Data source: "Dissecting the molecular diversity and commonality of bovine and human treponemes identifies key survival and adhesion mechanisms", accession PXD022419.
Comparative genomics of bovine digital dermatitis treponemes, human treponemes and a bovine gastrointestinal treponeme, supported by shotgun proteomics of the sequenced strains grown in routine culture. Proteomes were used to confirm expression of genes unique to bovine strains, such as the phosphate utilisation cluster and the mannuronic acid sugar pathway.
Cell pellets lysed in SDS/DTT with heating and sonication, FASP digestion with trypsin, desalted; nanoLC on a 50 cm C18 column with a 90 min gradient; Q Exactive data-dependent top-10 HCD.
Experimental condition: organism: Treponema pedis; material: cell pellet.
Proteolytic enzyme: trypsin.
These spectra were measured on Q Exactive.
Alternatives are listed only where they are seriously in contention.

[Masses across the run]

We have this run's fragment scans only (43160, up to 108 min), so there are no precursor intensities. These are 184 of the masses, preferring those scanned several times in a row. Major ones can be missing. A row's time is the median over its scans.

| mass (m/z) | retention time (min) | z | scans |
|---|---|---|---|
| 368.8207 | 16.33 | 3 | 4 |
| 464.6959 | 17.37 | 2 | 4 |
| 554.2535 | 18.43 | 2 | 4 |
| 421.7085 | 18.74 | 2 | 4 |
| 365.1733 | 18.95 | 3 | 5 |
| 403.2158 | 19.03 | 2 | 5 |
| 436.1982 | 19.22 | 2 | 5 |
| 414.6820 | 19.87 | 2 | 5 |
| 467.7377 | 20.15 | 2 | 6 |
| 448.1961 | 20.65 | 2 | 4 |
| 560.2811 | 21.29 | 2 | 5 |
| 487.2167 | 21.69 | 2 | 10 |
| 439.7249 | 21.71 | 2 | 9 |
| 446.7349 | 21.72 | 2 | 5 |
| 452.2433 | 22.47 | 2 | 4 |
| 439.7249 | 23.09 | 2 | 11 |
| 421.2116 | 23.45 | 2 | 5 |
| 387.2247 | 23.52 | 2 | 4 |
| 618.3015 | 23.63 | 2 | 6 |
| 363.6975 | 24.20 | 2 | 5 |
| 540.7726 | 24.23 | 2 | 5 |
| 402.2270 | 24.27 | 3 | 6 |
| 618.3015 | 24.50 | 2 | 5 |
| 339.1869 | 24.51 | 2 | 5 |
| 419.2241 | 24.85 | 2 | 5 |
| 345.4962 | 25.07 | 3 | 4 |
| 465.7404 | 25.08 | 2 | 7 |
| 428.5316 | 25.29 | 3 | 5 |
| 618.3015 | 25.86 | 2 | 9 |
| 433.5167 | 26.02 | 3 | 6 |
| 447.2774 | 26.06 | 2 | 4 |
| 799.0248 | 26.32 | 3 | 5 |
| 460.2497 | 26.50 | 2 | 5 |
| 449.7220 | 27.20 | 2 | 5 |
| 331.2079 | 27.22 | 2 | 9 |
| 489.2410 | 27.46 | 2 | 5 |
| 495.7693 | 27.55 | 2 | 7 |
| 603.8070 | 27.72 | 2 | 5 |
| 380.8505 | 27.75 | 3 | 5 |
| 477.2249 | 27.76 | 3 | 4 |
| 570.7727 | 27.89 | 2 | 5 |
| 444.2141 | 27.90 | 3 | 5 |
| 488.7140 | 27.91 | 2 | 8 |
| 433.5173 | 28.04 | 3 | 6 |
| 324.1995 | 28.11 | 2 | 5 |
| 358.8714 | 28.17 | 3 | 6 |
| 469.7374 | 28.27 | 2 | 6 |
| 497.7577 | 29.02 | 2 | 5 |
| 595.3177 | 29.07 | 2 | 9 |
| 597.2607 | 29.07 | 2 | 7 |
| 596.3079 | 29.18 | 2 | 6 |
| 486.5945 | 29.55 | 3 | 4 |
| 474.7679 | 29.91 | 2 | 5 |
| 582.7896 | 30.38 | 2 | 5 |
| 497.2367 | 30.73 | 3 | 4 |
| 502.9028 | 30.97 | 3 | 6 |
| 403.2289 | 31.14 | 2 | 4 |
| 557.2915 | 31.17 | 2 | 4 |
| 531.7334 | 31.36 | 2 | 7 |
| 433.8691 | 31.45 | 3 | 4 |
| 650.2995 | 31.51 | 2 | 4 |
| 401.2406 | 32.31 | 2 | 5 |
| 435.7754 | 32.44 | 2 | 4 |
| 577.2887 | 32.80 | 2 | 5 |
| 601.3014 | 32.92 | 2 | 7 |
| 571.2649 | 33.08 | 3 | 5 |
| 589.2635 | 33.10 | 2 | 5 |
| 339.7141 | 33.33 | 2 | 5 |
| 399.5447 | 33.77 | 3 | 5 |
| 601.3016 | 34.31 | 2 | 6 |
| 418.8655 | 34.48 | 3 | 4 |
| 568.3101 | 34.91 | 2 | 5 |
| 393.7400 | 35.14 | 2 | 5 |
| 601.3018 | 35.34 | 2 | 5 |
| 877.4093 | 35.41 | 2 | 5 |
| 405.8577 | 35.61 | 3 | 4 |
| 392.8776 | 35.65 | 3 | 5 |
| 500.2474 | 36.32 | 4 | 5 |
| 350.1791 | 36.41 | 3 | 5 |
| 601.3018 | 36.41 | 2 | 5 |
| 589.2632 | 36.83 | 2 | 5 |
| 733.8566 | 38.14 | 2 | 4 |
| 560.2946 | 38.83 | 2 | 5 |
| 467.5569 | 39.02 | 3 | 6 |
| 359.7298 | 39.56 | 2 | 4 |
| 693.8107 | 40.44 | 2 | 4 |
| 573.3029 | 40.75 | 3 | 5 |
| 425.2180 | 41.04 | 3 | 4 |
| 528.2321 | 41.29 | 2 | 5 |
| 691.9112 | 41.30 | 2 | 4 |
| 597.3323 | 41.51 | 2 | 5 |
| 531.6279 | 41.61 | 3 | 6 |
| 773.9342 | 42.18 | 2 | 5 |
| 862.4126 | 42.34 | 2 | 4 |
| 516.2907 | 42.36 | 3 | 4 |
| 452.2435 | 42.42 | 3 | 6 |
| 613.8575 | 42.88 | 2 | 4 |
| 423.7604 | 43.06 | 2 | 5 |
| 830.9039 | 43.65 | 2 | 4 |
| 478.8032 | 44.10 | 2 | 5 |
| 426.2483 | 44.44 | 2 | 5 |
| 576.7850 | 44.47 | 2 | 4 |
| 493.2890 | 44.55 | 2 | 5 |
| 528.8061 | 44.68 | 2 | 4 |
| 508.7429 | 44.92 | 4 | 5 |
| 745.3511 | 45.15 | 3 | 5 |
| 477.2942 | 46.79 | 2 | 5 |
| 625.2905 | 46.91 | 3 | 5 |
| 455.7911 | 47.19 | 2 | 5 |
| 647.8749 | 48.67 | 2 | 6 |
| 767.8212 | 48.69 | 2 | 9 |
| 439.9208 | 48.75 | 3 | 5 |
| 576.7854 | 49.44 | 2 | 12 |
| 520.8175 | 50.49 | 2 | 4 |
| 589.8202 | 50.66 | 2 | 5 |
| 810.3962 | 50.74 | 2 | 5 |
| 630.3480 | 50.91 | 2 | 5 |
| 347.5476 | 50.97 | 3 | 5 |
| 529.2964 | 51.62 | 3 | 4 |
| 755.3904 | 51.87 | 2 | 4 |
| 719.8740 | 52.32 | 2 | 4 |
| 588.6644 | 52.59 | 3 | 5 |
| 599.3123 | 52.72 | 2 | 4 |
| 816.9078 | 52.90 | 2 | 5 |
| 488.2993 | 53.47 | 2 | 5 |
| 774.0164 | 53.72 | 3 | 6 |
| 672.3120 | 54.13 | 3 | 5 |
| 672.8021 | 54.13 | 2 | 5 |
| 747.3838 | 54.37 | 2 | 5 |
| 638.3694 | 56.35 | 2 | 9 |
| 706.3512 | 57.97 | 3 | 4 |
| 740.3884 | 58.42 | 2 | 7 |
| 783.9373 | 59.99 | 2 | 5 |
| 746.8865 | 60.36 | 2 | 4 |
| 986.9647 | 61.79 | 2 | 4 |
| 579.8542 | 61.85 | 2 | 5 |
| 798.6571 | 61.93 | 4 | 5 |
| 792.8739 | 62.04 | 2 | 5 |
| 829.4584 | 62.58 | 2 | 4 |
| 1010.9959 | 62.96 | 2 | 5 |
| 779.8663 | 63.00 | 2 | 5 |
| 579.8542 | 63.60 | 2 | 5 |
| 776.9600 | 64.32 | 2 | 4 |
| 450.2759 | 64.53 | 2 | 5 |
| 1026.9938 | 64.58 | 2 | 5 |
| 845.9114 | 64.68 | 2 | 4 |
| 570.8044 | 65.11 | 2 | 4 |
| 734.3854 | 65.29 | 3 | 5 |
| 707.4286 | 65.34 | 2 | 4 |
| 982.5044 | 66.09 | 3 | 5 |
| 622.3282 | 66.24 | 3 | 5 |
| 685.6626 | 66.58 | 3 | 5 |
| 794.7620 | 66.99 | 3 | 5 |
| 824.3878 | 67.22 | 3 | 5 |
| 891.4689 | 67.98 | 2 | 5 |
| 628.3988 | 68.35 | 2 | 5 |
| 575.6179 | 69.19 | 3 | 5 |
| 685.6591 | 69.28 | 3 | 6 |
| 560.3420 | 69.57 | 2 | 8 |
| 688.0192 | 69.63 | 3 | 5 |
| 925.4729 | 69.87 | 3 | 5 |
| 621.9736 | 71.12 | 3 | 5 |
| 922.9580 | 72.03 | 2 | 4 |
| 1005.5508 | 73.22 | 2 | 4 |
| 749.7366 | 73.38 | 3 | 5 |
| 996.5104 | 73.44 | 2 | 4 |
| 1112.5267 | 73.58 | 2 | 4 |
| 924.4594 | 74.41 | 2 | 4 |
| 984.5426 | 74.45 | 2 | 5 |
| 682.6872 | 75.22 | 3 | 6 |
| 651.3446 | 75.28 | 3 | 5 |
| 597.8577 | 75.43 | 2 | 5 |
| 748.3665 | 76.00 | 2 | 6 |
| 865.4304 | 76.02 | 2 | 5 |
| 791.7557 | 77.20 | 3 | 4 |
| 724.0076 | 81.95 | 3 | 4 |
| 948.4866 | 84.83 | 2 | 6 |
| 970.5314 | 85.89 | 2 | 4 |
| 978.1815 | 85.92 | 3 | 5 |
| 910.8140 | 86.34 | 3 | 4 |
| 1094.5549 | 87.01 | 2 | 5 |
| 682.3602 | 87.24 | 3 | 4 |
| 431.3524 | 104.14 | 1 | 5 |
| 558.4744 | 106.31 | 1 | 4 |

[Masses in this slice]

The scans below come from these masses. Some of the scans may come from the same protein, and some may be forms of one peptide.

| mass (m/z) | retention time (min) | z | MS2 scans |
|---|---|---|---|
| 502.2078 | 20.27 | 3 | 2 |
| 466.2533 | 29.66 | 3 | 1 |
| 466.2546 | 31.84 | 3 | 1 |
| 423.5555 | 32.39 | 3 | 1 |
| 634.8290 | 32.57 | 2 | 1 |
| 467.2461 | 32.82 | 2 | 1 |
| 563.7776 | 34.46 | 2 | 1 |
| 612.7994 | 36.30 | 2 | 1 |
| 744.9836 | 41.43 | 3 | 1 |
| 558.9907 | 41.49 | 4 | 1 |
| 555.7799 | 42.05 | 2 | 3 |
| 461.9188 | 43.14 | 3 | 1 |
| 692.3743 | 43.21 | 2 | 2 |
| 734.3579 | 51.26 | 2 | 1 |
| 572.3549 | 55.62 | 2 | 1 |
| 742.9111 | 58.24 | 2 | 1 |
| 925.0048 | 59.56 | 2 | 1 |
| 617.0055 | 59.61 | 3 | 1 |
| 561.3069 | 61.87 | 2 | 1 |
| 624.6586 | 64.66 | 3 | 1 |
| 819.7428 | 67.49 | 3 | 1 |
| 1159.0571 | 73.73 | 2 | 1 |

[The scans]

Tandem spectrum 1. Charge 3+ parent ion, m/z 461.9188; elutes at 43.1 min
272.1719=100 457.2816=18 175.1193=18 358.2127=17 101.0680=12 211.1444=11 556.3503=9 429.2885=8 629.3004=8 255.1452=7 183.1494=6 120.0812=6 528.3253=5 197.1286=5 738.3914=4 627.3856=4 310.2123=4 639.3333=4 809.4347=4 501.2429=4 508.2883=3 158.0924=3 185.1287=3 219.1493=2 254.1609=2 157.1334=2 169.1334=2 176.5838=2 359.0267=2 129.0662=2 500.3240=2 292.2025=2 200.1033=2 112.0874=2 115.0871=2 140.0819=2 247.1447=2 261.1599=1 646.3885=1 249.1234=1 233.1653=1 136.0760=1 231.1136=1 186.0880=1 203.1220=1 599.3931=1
Fragment ions:
175.1193  y1 +R
272.1719  y2 +P
501.2429  y4 +ND
629.3004  y6 +GA
197.1286  b2 +VP
310.2123  b3 +L
457.2816  b4 +F
556.3503  b5 +V
627.3856  b6 +A
158.0924  y1-17
254.1609  y2-18
255.1452  y2-17
292.2025  b3-18
169.1334  a2
429.2885  a4
599.3931  a6
129.0662  int GA
183.1494  int PL-28
186.0880  int QG
200.1033  int AQ
211.1444  int PL
219.1493  int FV-28
233.1653  int LF-28
247.1447  int FV
261.1599  int LF
358.2127  int PLF
112.0874  Imm-R-17
120.0812  Imm-F
Proposed peptide: VPLFVAQGANDPR
Conf.: very high
Runners-up: none
From: Peptidase S9 prolyl oligopeptidase active sitedomain-containing protein (TPE_2272, S6A4T1, Treponema pedis)

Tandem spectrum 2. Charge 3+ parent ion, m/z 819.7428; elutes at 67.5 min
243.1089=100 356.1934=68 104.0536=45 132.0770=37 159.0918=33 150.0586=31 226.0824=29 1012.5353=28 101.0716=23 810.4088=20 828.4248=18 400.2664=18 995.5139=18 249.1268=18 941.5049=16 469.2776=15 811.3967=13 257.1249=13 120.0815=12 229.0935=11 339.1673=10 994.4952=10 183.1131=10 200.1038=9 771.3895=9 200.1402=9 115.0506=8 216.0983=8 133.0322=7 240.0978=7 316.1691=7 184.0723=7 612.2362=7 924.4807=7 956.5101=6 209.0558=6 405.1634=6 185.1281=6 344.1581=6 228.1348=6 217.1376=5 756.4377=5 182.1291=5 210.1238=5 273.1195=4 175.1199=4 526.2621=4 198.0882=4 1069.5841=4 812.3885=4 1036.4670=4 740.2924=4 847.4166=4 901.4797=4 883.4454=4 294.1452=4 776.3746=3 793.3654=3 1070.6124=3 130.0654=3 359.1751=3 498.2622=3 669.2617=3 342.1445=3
Fragment ions:
175.1199  y1 +R
400.2664  y3 +PK
756.4377  y7
956.5101  y9 +AE
1069.5841  y10 +I
498.2622  y4-17
101.0716  Imm-Q
104.0536  Imm-M
159.0918  Imm-W
Proposed peptide: MQDDITDGVNWLIAEGIADPKR
Conf.: low
Runners-up: none
From: Peptidase S9 prolyl oligopeptidase active sitedomain-containing protein (TPE_2272, S6A4T1, Treponema pedis), if the peptide is right

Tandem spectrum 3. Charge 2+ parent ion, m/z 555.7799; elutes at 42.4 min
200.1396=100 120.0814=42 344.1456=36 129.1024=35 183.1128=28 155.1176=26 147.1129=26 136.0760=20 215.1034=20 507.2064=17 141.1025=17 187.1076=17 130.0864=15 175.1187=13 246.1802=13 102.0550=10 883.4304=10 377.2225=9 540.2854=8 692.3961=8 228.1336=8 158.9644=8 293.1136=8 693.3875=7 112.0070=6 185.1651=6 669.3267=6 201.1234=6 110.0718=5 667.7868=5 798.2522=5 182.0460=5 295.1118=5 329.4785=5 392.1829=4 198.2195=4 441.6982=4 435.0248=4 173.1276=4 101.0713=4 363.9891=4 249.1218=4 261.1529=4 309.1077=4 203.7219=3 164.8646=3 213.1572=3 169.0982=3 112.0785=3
Fragment ions:
147.1129  y1 +K
246.1802  y2 +V
377.2225  y3 +M
540.2854  y4 +Y
669.3267  y5 +E
883.4304  y7 +DV
228.1336  b2 +NI
129.1024  y1-18
130.0864  y1-17
200.1396  a2
344.1456  int DVE
392.1829  int VEY
507.2064  int DVEY
102.0550  Imm-E
136.0760  Imm-Y
Proposed peptide: NIDVEYMVK
Conf.: very high
Runners-up: none
From: Peptidase S9 prolyl oligopeptidase active sitedomain-containing protein (TPE_2272, S6A4T1, Treponema pedis)

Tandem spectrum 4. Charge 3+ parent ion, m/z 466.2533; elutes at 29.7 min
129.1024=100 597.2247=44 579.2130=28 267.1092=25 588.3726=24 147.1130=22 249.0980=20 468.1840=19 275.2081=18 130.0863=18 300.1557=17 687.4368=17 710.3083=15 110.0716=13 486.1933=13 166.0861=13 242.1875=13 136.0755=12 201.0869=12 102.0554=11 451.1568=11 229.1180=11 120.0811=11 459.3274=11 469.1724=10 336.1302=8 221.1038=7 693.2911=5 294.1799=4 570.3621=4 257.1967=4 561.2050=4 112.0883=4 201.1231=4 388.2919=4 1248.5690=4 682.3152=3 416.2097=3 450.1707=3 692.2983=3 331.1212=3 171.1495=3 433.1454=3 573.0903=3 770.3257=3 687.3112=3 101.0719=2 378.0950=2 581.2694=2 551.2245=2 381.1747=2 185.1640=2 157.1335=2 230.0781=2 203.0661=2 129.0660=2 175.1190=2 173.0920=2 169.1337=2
Fragment ions:
147.1130  y1 +K
275.2081  y2 +K
388.2919  y3 +L
459.3274  y4 +A
588.3726  y5 +E
687.4368  y6 +V
267.1092  b2 +EH
469.1724  b4 +SD
597.2247  b5 +Q
710.3083  b6 +I
129.1024  y1-18
130.0863  y1-17
257.1967  y2-18
570.3621  y5-18
249.0980  b2-18
336.1302  b3-18
451.1568  b4-18
579.2130  b5-18
692.2983  b6-18
693.2911  b6-17
102.0554  a1
682.3152  a6
173.0920  int EA-28
201.0869  int EA
201.1231  int VE-28
203.0661  int SD
229.1180  int VE
242.1875  int LK
300.1557  int VEA
468.1840  int HSDQ
101.0719  Imm-Q
110.0716  Imm-H
Proposed peptide: EHSDQIVEALKK
Conf.: very high
Runners-up: none
From: Peptidase S9 prolyl oligopeptidase active sitedomain-containing protein (TPE_2272, S6A4T1, Treponema pedis)

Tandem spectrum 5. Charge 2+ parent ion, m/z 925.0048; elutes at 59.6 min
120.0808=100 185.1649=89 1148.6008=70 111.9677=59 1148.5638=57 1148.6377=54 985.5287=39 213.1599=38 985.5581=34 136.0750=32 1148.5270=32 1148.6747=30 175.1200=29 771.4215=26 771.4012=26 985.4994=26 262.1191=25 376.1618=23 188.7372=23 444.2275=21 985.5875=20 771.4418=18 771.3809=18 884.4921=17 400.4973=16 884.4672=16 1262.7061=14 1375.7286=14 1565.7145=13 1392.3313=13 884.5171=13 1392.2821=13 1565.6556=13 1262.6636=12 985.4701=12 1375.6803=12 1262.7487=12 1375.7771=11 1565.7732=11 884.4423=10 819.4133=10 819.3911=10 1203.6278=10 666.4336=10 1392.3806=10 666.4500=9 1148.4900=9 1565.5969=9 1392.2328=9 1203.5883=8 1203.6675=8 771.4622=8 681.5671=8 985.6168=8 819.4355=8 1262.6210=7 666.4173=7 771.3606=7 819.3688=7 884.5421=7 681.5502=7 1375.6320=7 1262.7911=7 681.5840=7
Fragment ions:
175.1200  y1 +R
771.4012  y7
884.4921  y8 +I
985.5287  y9 +T
1148.6008  y10 +Y
1375.7286  y12 +NL
213.1599  b2 +IV
185.1649  a2
376.1618  int FNN
120.0808  Imm-F
136.0750  Imm-Y
Proposed peptide: IVFNNLYTITNNPIGR
Conf.: high
Runners-up: none
From: Radical SAM domain-containing protein (pcaC, S5ZVD9, Treponema pedis)

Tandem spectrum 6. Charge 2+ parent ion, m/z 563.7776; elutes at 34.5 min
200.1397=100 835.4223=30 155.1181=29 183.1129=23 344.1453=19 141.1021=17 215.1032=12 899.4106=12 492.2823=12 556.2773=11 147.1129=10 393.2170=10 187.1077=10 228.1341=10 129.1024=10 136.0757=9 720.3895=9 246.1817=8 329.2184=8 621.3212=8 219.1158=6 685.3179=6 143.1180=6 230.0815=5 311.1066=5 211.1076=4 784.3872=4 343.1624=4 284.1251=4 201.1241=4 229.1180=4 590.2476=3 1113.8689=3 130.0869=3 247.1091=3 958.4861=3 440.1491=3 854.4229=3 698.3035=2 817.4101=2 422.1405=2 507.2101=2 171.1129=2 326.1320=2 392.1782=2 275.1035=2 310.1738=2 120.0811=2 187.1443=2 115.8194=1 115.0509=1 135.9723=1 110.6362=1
Relative to scan 3, this peptide measures about 16.00 Da heavier. Shared peaks include that scan's b2, y1 and y2. Shifted by that mass: scan 3's y3 to 393.2170, y4 to 556.2773, y5 to 685.3179, y7 to 899.4106.
Fragment ions:
147.1129  y1 +K
246.1817  y2 +V
393.2170  y3 +M(+15.99)
556.2773  y4 +Y
685.3179  y5 +E
784.3872  y6 +V
899.4106  y7 +D
228.1341  b2 +NI
343.1624  b3 +D
129.1024  y1-18
130.0869  y1-17
329.2184  y3-64
492.2823  y4-64
621.3212  y5-64
720.3895  y6-64
835.4223  y7-64
211.1076  b2-17
326.1320  b3-17
200.1397  a2
187.1077  int DV-28
201.1241  int ID-28
215.1032  int DV
219.1158  int M(+15.99)V-28
229.1180  int ID
247.1091  int M(+15.99)V
311.1066  int YM(+15.99)
344.1453  int DVE
392.1782  int VEY
422.1405  int EYM(+15.99)-18
440.1491  int EYM(+15.99)
507.2101  int DVEY
136.0757  Imm-Y
Proposed peptide: NIDVEYM(+15.99)VK
Conf.: very high
Runners-up: none
From: Peptidase S9 prolyl oligopeptidase active sitedomain-containing protein (TPE_2272, S6A4T1, Treponema pedis)

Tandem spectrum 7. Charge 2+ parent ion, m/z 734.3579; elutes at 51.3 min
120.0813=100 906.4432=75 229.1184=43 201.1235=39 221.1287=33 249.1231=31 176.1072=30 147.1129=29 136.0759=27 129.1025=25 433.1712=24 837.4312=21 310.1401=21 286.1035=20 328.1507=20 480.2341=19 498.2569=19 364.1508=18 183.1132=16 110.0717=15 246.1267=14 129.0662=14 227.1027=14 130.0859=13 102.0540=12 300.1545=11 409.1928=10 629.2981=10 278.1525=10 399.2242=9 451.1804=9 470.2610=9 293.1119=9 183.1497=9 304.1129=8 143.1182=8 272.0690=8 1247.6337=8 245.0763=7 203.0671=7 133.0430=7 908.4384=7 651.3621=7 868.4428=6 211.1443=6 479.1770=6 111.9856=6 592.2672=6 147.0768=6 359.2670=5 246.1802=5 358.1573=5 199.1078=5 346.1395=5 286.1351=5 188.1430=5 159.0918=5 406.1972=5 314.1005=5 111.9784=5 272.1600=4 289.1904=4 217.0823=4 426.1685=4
Fragment ions:
147.1129  y1 +K
246.1802  y2 +V
359.2670  y3 +L
651.3621  y5 +YE
837.4312  y7 +DA
229.1184  b2 +LD
358.1573  b3 +E
129.1025  y1-18
130.0859  y1-17
201.1235  a2
300.1545  int IDA
346.1395  int AYE-18
364.1508  int AYE
406.1972  int YEL
479.1770  int DAYE
102.0540  Imm-E
133.0430  Imm-C(cam)
136.0759  Imm-Y
Proposed peptide: LDEC(+57.02)IDAYELVK
Conf.: very high
Runners-up: none
From: a variant or close relative of Galactokinase (galK, A0A0B7GWT2, Treponema phagedenis)

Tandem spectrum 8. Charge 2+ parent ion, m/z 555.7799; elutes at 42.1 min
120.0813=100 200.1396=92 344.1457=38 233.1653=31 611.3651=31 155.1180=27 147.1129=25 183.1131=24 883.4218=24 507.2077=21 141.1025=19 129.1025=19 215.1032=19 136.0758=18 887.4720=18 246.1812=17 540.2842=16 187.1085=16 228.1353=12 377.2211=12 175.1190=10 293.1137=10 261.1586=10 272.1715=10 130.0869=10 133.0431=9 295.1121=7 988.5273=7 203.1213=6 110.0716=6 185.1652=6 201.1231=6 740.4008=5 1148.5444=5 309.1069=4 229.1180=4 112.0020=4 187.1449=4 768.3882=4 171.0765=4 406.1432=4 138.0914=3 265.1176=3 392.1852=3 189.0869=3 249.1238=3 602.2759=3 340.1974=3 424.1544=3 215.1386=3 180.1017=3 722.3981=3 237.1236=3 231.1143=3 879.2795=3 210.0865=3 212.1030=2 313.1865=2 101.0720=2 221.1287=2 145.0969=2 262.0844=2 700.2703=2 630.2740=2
Same precursor as scan 3 and at about the same time. The peaks in common include scan 3's b2, y1, y2, y3, y4 and y7.
Fragment ions:
147.1129  y1 +K
246.1812  y2 +V
377.2211  y3 +M
540.2842  y4 +Y
768.3882  y6 +VE
883.4218  y7 +D
228.1353  b2 +NI
129.1025  y1-18
130.0869  y1-17
200.1396  a2
344.1457  int DVE
406.1432  int EYM-18
424.1544  int EYM
507.2077  int DVEY
136.0758  Imm-Y
Proposed peptide: NIDVEYMVK
Conf.: very high
Runners-up: none
From: Peptidase S9 prolyl oligopeptidase active sitedomain-containing protein (TPE_2272, S6A4T1, Treponema pedis)

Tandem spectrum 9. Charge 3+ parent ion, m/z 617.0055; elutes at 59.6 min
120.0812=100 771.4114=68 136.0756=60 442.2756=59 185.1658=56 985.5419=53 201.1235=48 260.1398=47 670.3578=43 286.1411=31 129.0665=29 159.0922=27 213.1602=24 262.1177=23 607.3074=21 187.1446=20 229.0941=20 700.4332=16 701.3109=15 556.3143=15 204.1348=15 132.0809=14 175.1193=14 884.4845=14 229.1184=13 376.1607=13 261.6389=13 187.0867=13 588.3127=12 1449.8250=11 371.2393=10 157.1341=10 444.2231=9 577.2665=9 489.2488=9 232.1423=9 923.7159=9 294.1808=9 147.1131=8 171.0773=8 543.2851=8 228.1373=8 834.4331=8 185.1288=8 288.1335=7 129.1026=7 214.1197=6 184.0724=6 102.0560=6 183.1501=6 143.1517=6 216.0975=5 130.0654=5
Same neutral mass as scan 5, at another charge and at about the same time. Recurring here: that scan's b2, y1, y7, y8 and y9.
Fragment ions:
175.1193  y1 +R
232.1423  y2 +G
442.2756  y4 +PI
556.3143  y5 +N
670.3578  y6 +N
771.4114  y7 +T
884.4845  y8 +I
985.5419  y9 +T
213.1602  b2 +IV
588.3127  b5 +FNN
185.1658  a2
216.0975  int TN
229.0941  int NN
262.1177  int FN
376.1607  int FNN
489.2488  int FNNL
120.0812  Imm-F
136.0756  Imm-Y
Proposed peptide: IVFNNLYTITNNPIGR
Conf.: very high
Runners-up: none
From: Radical SAM domain-containing protein (pcaC, S5ZVD9, Treponema pedis)

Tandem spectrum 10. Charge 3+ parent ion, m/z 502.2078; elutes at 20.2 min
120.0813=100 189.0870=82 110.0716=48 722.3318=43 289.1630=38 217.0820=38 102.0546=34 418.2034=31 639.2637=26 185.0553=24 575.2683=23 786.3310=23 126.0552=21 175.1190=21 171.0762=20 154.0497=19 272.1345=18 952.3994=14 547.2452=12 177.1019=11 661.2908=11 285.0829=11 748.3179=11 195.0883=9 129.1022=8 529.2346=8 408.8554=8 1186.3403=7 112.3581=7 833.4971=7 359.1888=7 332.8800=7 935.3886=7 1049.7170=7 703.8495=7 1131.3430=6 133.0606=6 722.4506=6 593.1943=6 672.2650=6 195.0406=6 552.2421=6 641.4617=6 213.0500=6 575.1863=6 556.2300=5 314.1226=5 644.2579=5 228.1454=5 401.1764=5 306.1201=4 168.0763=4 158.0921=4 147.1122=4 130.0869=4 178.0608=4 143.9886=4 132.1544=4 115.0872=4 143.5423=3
Fragment ions:
175.1190  y1 +R
289.1630  y2 +N
418.2034  y3 +E
547.2452  y4 +E
661.2908  y5 +N
748.3179  y6 +S
952.3994  y8 +GF
158.0921  y1-17
272.1345  y2-17
401.1764  y3-17
529.2346  y4-18
644.2579  y5-17
935.3886  y8-17
213.0500  b2-17
593.1943  b6-17
102.0546  Imm-E
110.0716  Imm-H
120.0813  Imm-F
Proposed peptide: DNEGHGFSNEENR
Conf.: very high
Runners-up: none
From: Peptidase S9 prolyl oligopeptidase active sitedomain-containing protein (TPE_2272, S6A4T1, Treponema pedis)

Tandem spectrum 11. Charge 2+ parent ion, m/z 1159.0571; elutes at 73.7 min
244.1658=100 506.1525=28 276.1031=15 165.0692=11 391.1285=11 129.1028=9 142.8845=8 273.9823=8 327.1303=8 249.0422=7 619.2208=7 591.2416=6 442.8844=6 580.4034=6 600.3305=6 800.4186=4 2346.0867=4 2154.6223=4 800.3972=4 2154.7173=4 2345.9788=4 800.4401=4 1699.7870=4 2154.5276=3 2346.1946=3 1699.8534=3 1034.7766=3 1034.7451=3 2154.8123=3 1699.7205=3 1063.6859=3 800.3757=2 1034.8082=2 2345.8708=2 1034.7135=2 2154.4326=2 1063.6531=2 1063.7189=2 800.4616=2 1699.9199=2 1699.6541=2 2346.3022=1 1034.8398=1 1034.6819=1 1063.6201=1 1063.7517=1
Fragment ions:
244.1658  y2 +PK
600.3305  y6
800.4186  y8 +AE
276.1031  b2 +M(+15.99)Q
391.1285  b3 +D
506.1525  b4 +D
129.1028  y1-18
327.1303  b3-64
1699.7870  b15-18
Proposed peptide: M(+15.99)QDDITDGVNWLIAEGIADPK
Conf.: high
Runners-up: none
From: Peptidase S9 prolyl oligopeptidase active sitedomain-containing protein (TPE_2272, S6A4T1, Treponema pedis)

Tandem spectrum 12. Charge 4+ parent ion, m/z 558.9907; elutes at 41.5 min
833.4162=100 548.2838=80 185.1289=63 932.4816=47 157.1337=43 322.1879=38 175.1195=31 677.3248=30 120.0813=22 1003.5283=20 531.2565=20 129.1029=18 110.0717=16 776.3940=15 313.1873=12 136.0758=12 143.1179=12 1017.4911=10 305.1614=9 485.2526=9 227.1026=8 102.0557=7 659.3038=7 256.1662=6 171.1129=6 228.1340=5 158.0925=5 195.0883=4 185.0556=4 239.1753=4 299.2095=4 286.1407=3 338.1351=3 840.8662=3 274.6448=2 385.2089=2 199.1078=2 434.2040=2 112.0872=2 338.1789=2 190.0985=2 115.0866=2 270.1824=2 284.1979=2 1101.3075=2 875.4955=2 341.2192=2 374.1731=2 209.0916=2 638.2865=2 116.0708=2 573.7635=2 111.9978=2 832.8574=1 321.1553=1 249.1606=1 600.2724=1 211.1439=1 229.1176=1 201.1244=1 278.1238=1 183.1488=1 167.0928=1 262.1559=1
Fragment ions:
175.1195  y1 +R
338.1789  y2 +Y
600.2724  y4 +DF
374.1731  y5^2 +F
573.7635  y8^2 +ENR
638.2865  y9^2 +E
840.8662  y13^2
158.0925  y1-17
321.1553  y2-17
102.0557  Imm-E
110.0717  Imm-H
112.0872  Imm-R-17
120.0813  Imm-F
136.0758  Imm-Y
Proposed peptide: DNEGHGFSNEENRFDFYR
Conf.: very high
Runners-up: none
From: Peptidase S9 prolyl oligopeptidase active sitedomain-containing protein (TPE_2272, S6A4T1, Treponema pedis)

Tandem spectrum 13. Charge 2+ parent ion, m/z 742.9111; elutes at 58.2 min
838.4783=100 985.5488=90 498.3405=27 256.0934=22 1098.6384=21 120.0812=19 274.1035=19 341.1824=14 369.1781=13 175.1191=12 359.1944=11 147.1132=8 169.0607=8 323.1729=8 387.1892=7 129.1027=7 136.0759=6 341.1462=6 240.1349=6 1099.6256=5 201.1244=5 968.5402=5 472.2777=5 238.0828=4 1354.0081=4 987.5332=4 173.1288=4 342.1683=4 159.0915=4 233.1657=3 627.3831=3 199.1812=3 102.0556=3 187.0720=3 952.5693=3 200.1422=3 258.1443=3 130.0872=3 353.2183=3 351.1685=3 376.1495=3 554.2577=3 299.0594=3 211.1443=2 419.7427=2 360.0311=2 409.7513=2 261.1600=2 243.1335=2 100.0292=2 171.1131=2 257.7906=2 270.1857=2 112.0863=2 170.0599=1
Fragment ions:
175.1191  y1 +R
498.3405  y4 +PLI
627.3831  y5 +E
838.4783  y7 +PN
419.7427  y7^2
985.5488  y8 +F
1098.6384  y9 +I
187.0720  b2 +EG
274.1035  b3 +S
387.1892  b4 +L
169.0607  b2-18
256.0934  b3-18
369.1781  b4-18
102.0556  a1
359.1944  a4
173.1288  int SL-28
201.1244  int SL
211.1443  int PL
233.1657  int IF-28
240.1349  int GSL-18
258.1443  int GSL
261.1600  int IF
341.1462  int PNE
112.0863  Imm-R-17
120.0812  Imm-F
Proposed peptide: EGSLIFPNEPLIR
Conf.: very high
Runners-up: none
From: a variant or close relative of Nicotinate phosphoribosyltransferase (HMPREF9195_00319, A0AA87TFJ3, Treponema medium)

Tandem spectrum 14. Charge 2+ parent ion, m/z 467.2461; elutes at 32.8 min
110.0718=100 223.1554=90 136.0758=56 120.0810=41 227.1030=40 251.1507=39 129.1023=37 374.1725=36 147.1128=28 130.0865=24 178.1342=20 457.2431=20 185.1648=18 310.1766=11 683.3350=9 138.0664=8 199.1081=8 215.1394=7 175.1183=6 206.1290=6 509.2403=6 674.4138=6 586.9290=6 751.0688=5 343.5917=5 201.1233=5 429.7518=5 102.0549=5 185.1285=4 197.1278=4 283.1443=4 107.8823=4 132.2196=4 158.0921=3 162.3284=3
Fragment ions:
147.1128  y1 +K
310.1766  y2 +Y
457.2431  y3 +F
683.3350  y5 +PE
251.1507  b2 +HL
129.1023  y1-18
130.0865  y1-17
223.1554  a2
199.1081  int PE-28
227.1030  int PE
374.1725  int PEF
102.0549  Imm-E
110.0718  Imm-H
120.0810  Imm-F
136.0758  Imm-Y
Proposed peptide: HLPEFYK
Conf.: high
Runners-up: none
From: Radical SAM domain-containing protein (pcaC, S5ZVD9, Treponema pedis)

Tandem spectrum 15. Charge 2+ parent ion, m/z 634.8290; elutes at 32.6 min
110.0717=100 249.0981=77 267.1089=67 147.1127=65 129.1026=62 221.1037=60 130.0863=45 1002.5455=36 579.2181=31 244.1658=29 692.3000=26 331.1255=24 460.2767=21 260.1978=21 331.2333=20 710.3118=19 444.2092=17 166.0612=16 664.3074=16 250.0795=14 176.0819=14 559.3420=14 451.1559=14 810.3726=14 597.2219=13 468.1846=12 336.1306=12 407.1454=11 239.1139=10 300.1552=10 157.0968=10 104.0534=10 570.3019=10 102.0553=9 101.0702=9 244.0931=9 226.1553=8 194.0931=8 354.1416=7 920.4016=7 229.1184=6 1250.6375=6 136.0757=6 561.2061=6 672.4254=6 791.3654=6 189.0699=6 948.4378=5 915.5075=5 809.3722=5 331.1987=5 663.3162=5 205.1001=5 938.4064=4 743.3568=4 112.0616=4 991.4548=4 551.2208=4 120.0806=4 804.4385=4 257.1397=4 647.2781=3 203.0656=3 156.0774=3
Compared with scan 4, this peptide measures about 128.09 Da lighter. Shared peaks include scan 4's b2, b5, b6 and y1. Moved by the same mass: scan 4's y3 to 260.1978 (y2 here), y4 to 331.2333 (y3 here), y5 to 460.2767 (y4 here), y6 to 559.3420 (y5 here).
Fragment ions:
147.1127  y1 +K
260.1978  y2 +L
331.2333  y3 +A
460.2767  y4 +E
559.3420  y5 +V
672.4254  y6 +I
915.5075  y8 +DQ
1002.5455  y9 +S
570.3019  y10^2 +H
267.1089  b2 +EH
354.1416  b3 +S
597.2219  b5 +DQ
710.3118  b6 +I
809.3722  b7 +V
938.4064  b8 +E
129.1026  y1-18
130.0863  y1-17
249.0981  b2-18
336.1306  b3-18
451.1559  b4-18
579.2181  b5-18
692.3000  b6-18
791.3654  b7-18
920.4016  b8-18
991.4548  b9-18
102.0553  a1
239.1139  a2
203.0656  int SD
229.1184  int VE
244.0931  int DQ
300.1552  int VEA
331.1255  int SDQ
444.2092  int SDQI
468.1846  int HSDQ
101.0702  Imm-Q
110.0717  Imm-H
Proposed peptide: EHSDQIVEALK
Conf.: very high
Runners-up: none
From: Peptidase S9 prolyl oligopeptidase active sitedomain-containing protein (TPE_2272, S6A4T1, Treponema pedis)

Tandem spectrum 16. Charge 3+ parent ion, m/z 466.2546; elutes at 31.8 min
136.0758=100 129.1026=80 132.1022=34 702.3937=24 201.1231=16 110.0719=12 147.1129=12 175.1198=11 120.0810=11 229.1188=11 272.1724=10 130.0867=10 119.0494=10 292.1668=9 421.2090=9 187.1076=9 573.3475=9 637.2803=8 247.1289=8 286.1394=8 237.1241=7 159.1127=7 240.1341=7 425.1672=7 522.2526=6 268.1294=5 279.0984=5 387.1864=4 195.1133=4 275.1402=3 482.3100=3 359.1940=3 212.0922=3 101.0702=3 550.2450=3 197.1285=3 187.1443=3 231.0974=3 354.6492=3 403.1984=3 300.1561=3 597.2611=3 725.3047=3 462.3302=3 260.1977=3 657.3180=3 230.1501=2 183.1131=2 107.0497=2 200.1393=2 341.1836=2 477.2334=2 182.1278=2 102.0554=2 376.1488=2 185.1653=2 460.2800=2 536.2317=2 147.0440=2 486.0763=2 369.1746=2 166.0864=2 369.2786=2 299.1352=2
Against scan 15, the neutral mass is about 128.10 Da heavier. The peaks in common include that scan's y1, y2 and y4.
Fragment ions:
147.1129  y1 +K
260.1977  y2 +L
460.2800  y4 +EA
597.2611  b5
299.1352  b5^2
129.1026  y1-18
130.0867  y1-17
240.1341  b2-18
354.6492  b6-17^2
230.1501  a2
101.0702  Imm-Q
102.0554  Imm-E
110.0719  Imm-H
Proposed peptide: KEHSDQIVEALK
Conf.: low
Runners-up: none
From: Peptidase S9 prolyl oligopeptidase active sitedomain-containing protein (TPE_2272, S6A4T1, Treponema pedis), if the peptide is right

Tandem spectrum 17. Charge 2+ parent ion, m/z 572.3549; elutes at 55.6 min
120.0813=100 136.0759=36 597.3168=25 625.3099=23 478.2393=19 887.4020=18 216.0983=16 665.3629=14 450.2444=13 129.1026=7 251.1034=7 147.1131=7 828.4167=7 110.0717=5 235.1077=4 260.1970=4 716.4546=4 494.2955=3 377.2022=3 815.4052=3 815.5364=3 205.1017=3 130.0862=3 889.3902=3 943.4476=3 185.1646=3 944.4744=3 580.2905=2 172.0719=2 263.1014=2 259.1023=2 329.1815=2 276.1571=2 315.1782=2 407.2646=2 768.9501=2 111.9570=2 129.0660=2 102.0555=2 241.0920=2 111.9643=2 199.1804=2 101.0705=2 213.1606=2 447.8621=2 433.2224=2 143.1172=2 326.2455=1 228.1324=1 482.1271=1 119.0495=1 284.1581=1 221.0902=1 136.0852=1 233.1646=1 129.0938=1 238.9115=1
Fragment ions:
147.1131  y1 +K
276.1571  y2 +E
377.2022  y3 +T
716.4546  y6 +ILL
815.5364  y7 +V
216.0983  b2 +TN
329.1815  b3 +L
129.1026  y1-18
130.0862  y1-17
102.0555  Imm-E
Proposed peptide: TNLVILLTEK
Conf.: high
Runners-up: none
From: Radical SAM domain-containing protein (pcaC, S5ZVD9, Treponema pedis)
Another precursor seems to contribute: RGTYFFDYGNSFLK, charge 3, m/z 572.28; its peaks: y2 260.1970, b3 315.1782, y3 407.2646, b4 478.2393, y4 494.2955, b5 625.3099, y6 665.3629, b7 887.4020, y8 943.4476

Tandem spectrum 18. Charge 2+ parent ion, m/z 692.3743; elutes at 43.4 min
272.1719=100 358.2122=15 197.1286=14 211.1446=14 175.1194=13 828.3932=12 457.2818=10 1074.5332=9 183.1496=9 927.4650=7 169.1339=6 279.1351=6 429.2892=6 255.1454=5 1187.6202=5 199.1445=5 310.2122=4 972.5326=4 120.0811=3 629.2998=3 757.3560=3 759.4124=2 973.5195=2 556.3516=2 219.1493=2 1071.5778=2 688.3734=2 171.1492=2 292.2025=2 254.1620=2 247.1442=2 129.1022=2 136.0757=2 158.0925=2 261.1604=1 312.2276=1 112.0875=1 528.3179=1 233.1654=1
The same neutral mass as scan 1, in a different charge state and at about the same time. The peaks in common include scan 1's b2, b3, b4, b5, y1, y2 and y6.
Fragment ions:
175.1194  y1 +R
272.1719  y2 +P
629.2998  y6
757.3560  y7 +Q
828.3932  y8 +A
927.4650  y9 +V
1074.5332  y10 +F
1187.6202  y11 +L
197.1286  b2 +VP
310.2122  b3 +L
457.2818  b4 +F
556.3516  b5 +V
158.0925  y1-17
254.1620  y2-18
255.1454  y2-17
292.2025  b3-18
169.1339  a2
429.2892  a4
183.1496  int PL-28
211.1446  int PL
219.1493  int FV-28
233.1654  int LF-28
247.1442  int FV
261.1604  int LF
358.2122  int PLF
528.3179  int PLFVA
112.0875  Imm-R-17
120.0811  Imm-F
Proposed peptide: VPLFVAQGANDPR
Conf.: very high
Runners-up: none
From: Peptidase S9 prolyl oligopeptidase active sitedomain-containing protein (TPE_2272, S6A4T1, Treponema pedis)

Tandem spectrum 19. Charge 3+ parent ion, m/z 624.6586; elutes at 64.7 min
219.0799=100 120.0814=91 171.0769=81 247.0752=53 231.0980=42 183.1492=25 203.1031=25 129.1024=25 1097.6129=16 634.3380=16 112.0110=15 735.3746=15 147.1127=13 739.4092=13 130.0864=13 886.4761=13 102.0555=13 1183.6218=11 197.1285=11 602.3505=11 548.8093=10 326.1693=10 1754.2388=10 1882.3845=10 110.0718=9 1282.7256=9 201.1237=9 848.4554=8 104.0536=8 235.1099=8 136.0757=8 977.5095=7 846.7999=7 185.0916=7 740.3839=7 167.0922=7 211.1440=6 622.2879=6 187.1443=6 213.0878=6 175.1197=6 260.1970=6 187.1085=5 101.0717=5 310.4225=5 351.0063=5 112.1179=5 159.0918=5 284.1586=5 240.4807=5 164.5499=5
Fragment ions:
147.1127  y1 +K
260.1970  y2 +I
602.3505  y5 +IDN
739.4092  y6 +H
886.4761  y7 +F
548.8093  y9^2 +PI
1282.7256  y11 +VS
247.0752  b2 +DM
129.1024  y1-18
130.0864  y1-17
219.0799  a2
183.1492  int PI-28
185.0916  int SP
187.1085  int VS
203.1031  int TE-28
211.1440  int PI
213.0878  int TE-18
231.0980  int TE
284.1586  int VSP
102.0555  Imm-E
104.0536  Imm-M
110.0718  Imm-H
120.0814  Imm-F
Proposed peptide: DMLTEVSPIFHIDNIK
Conf.: very high
Runners-up: none
From: Peptidase S9 prolyl oligopeptidase active sitedomain-containing protein (TPE_2272, S6A4T1, Treponema pedis)

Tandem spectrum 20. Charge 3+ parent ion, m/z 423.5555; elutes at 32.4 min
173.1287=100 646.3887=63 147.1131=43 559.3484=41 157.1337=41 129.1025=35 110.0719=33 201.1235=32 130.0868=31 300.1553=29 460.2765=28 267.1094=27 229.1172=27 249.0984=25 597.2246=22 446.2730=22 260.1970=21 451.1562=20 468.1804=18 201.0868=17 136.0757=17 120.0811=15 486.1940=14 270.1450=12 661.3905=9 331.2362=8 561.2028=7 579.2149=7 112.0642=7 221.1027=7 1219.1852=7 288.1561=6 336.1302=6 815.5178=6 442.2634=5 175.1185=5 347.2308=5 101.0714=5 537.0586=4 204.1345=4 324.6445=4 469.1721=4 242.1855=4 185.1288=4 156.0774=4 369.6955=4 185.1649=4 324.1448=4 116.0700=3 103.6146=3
The same neutral mass as scan 15, in a different charge state and at about the same time. The peaks in common include that scan's b2, b5, y1, y2, y3, y4 and y5.
Fragment ions:
147.1131  y1 +K
260.1970  y2 +L
331.2362  y3 +A
460.2765  y4 +E
559.3484  y5 +V
267.1094  b2 +EH
469.1721  b4 +SD
597.2246  b5 +Q
129.1025  y1-18
130.0868  y1-17
242.1855  y2-18
442.2634  y4-18
249.0984  b2-18
336.1302  b3-18
451.1562  b4-18
579.2149  b5-18
300.1553  int VEA
101.0714  Imm-Q
110.0719  Imm-H
Proposed peptide: EHSDQIVEALK
Conf.: very high
Runners-up: none
From: Peptidase S9 prolyl oligopeptidase active sitedomain-containing protein (TPE_2272, S6A4T1, Treponema pedis)

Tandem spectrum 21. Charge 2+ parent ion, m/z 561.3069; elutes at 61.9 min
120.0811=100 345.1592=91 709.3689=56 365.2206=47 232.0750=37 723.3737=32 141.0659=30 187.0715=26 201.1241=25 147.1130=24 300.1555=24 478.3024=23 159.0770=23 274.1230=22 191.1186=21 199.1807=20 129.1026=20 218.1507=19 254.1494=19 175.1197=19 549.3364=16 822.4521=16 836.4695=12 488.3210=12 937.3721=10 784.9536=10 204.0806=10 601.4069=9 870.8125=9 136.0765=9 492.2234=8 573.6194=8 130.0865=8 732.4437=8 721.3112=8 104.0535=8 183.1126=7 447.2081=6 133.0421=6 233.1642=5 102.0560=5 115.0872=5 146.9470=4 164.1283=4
Fragment ions:
147.1130  y1 +K
218.1507  y2 +A
365.2206  y3 +F
478.3024  y4 +L
549.3364  y5 +A
709.3689  y6 +C(+57.02)
822.4521  y7 +L
187.0715  b2 +AD
300.1555  b3 +I
129.1026  y1-18
130.0865  y1-17
201.1241  y2-17
159.0770  a2
204.0806  int C(+57.02)A-28
232.0750  int C(+57.02)A
274.1230  int LC(+57.02)
345.1592  int LC(+57.02)A
120.0811  Imm-F
133.0421  Imm-C(cam)
Proposed peptide: ADILC(+57.02)ALFAK
Conf.: very high
Runners-up: none
From: Galactokinase (galK, A0A0B7GWT2, Treponema phagedenis)

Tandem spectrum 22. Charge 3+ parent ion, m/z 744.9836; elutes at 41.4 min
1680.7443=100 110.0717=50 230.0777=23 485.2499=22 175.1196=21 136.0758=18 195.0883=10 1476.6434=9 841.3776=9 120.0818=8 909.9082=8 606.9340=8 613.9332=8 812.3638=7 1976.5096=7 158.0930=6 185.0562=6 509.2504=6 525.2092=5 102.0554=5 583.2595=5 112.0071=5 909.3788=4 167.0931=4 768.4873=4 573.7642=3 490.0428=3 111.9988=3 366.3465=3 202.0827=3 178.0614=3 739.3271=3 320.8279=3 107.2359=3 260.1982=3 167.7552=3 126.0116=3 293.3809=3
Relative to scan 10, the neutral mass is about 728.33 Da heavier. Shared peaks include that scan's y1. Shifted by that mass: scan 10's y6 to 1476.6434 (y11 here), y8 to 1680.7443 (y13 here).
Fragment ions:
175.1196  y1 +R
485.2499  y3 +FY
509.2504  y7^2
573.7642  y8^2 +E
1476.6434  y11 +SNE
812.3638  y12^2 +F
1680.7443  y13 +G
230.0777  b2 +DN
158.0930  y1-17
583.2595  y4-17
202.0827  a2
167.0931  int GH-28
195.0883  int GH
102.0554  Imm-E
110.0717  Imm-H
120.0818  Imm-F
136.0758  Imm-Y
Proposed peptide: DNEGHGFSNEENRFDFYR
Conf.: high
Runners-up: none
From: Peptidase S9 prolyl oligopeptidase active sitedomain-containing protein (TPE_2272, S6A4T1, Treponema pedis)

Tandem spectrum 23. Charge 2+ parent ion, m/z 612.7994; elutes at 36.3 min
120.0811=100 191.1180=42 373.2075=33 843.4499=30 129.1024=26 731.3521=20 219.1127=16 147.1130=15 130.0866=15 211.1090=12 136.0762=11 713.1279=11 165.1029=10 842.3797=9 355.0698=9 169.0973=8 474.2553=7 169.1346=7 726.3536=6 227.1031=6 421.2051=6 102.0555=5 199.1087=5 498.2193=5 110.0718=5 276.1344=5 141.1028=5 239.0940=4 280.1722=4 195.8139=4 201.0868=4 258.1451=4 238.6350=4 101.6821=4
Fragment ions:
147.1130  y1 +K
373.2075  y3 +PE
474.2553  y4 +T
731.3521  y7 +AAD
219.1127  b2 +AF
129.1024  y1-18
130.0866  y1-17
258.1451  y2-18
421.2051  y8-18^2
191.1180  a2
199.1087  int TP
227.1031  int PE
276.1344  int FQ
102.0555  Imm-E
120.0811  Imm-F
Proposed peptide: AFFQAADTPEK
Conf.: high
Runners-up: none
From: Endonuclease III (nth, S5ZL56, Treponema pedis)

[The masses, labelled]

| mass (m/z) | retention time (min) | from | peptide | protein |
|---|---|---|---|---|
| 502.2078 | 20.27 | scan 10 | DNEGHGFSNEENR | Peptidase S9 prolyl oligopeptidase active sitedomain-containing protein (S6A4T1) |
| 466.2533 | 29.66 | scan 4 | EHSDQIVEALKK | Peptidase S9 prolyl oligopeptidase active sitedomain-containing protein (S6A4T1) |
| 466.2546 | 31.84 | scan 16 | KEHSDQIVEALK (uncertain) | Peptidase S9 prolyl oligopeptidase active sitedomain-containing protein (S6A4T1), if the peptide is right |
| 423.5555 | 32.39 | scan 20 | EHSDQIVEALK | Peptidase S9 prolyl oligopeptidase active sitedomain-containing protein (S6A4T1) |
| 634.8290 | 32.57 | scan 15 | EHSDQIVEALK | Peptidase S9 prolyl oligopeptidase active sitedomain-containing protein (S6A4T1) |
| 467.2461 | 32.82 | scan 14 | HLPEFYK | pcaC |
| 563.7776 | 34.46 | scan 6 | NIDVEYM(+15.99)VK | Peptidase S9 prolyl oligopeptidase active sitedomain-containing protein (S6A4T1) |
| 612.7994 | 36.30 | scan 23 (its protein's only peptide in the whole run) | AFFQAADTPEK | nth (rests on one peptide) |
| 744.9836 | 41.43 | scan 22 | DNEGHGFSNEENRFDFYR | Peptidase S9 prolyl oligopeptidase active sitedomain-containing protein (S6A4T1) |
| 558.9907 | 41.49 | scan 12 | DNEGHGFSNEENRFDFYR | Peptidase S9 prolyl oligopeptidase active sitedomain-containing protein (S6A4T1) |
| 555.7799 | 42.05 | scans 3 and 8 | NIDVEYMVK | Peptidase S9 prolyl oligopeptidase active sitedomain-containing protein (S6A4T1) |
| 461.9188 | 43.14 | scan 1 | VPLFVAQGANDPR | Peptidase S9 prolyl oligopeptidase active sitedomain-containing protein (S6A4T1) |
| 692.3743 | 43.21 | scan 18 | VPLFVAQGANDPR | Peptidase S9 prolyl oligopeptidase active sitedomain-containing protein (S6A4T1) |
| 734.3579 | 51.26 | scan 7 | LDEC(+57.02)IDAYELVK | a variant or close relative of galK |
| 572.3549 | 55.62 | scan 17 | TNLVILLTEK | pcaC |
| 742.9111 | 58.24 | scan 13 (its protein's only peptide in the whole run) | EGSLIFPNEPLIR | a variant or close relative of Nicotinate phosphoribosyltransferase (A0AA87TFJ3) (rests on one peptide) |
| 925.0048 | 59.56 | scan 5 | IVFNNLYTITNNPIGR | pcaC |
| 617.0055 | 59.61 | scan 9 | IVFNNLYTITNNPIGR | pcaC |
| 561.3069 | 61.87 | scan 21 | ADILC(+57.02)ALFAK | galK |
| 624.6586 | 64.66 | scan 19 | DMLTEVSPIFHIDNIK | Peptidase S9 prolyl oligopeptidase active sitedomain-containing protein (S6A4T1) |
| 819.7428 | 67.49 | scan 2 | MQDDITDGVNWLIAEGIADPKR (uncertain) | Peptidase S9 prolyl oligopeptidase active sitedomain-containing protein (S6A4T1), if the peptide is right |
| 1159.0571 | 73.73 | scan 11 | M(+15.99)QDDITDGVNWLIAEGIADPK | Peptidase S9 prolyl oligopeptidase active sitedomain-containing protein (S6A4T1) |

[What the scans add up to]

- Scans 1, 3, 4, 6, 8, 10, 11, 12, 15, 18, 19, 20 and 22: 8 peptides of Peptidase S9 prolyl oligopeptidase active sitedomain-containing protein (TPE_2272, S6A4T1, Treponema pedis). These scans cover residues 464-484, 551-579, 583-594 and 596-622 of its 634 residues. Scans 2 and 16 may belong here too.
- Scans 5, 9, 14 and 17: 3 peptides of Radical SAM domain-containing protein (pcaC, S5ZVD9, Treponema pedis). These scans cover residues 116-125, 128-134 and 216-231 of its 329 residues.
- Scans 7 and 21: 2 peptides of Galactokinase (galK, A0A0B7GWT2, Treponema phagedenis) or of its close relatives.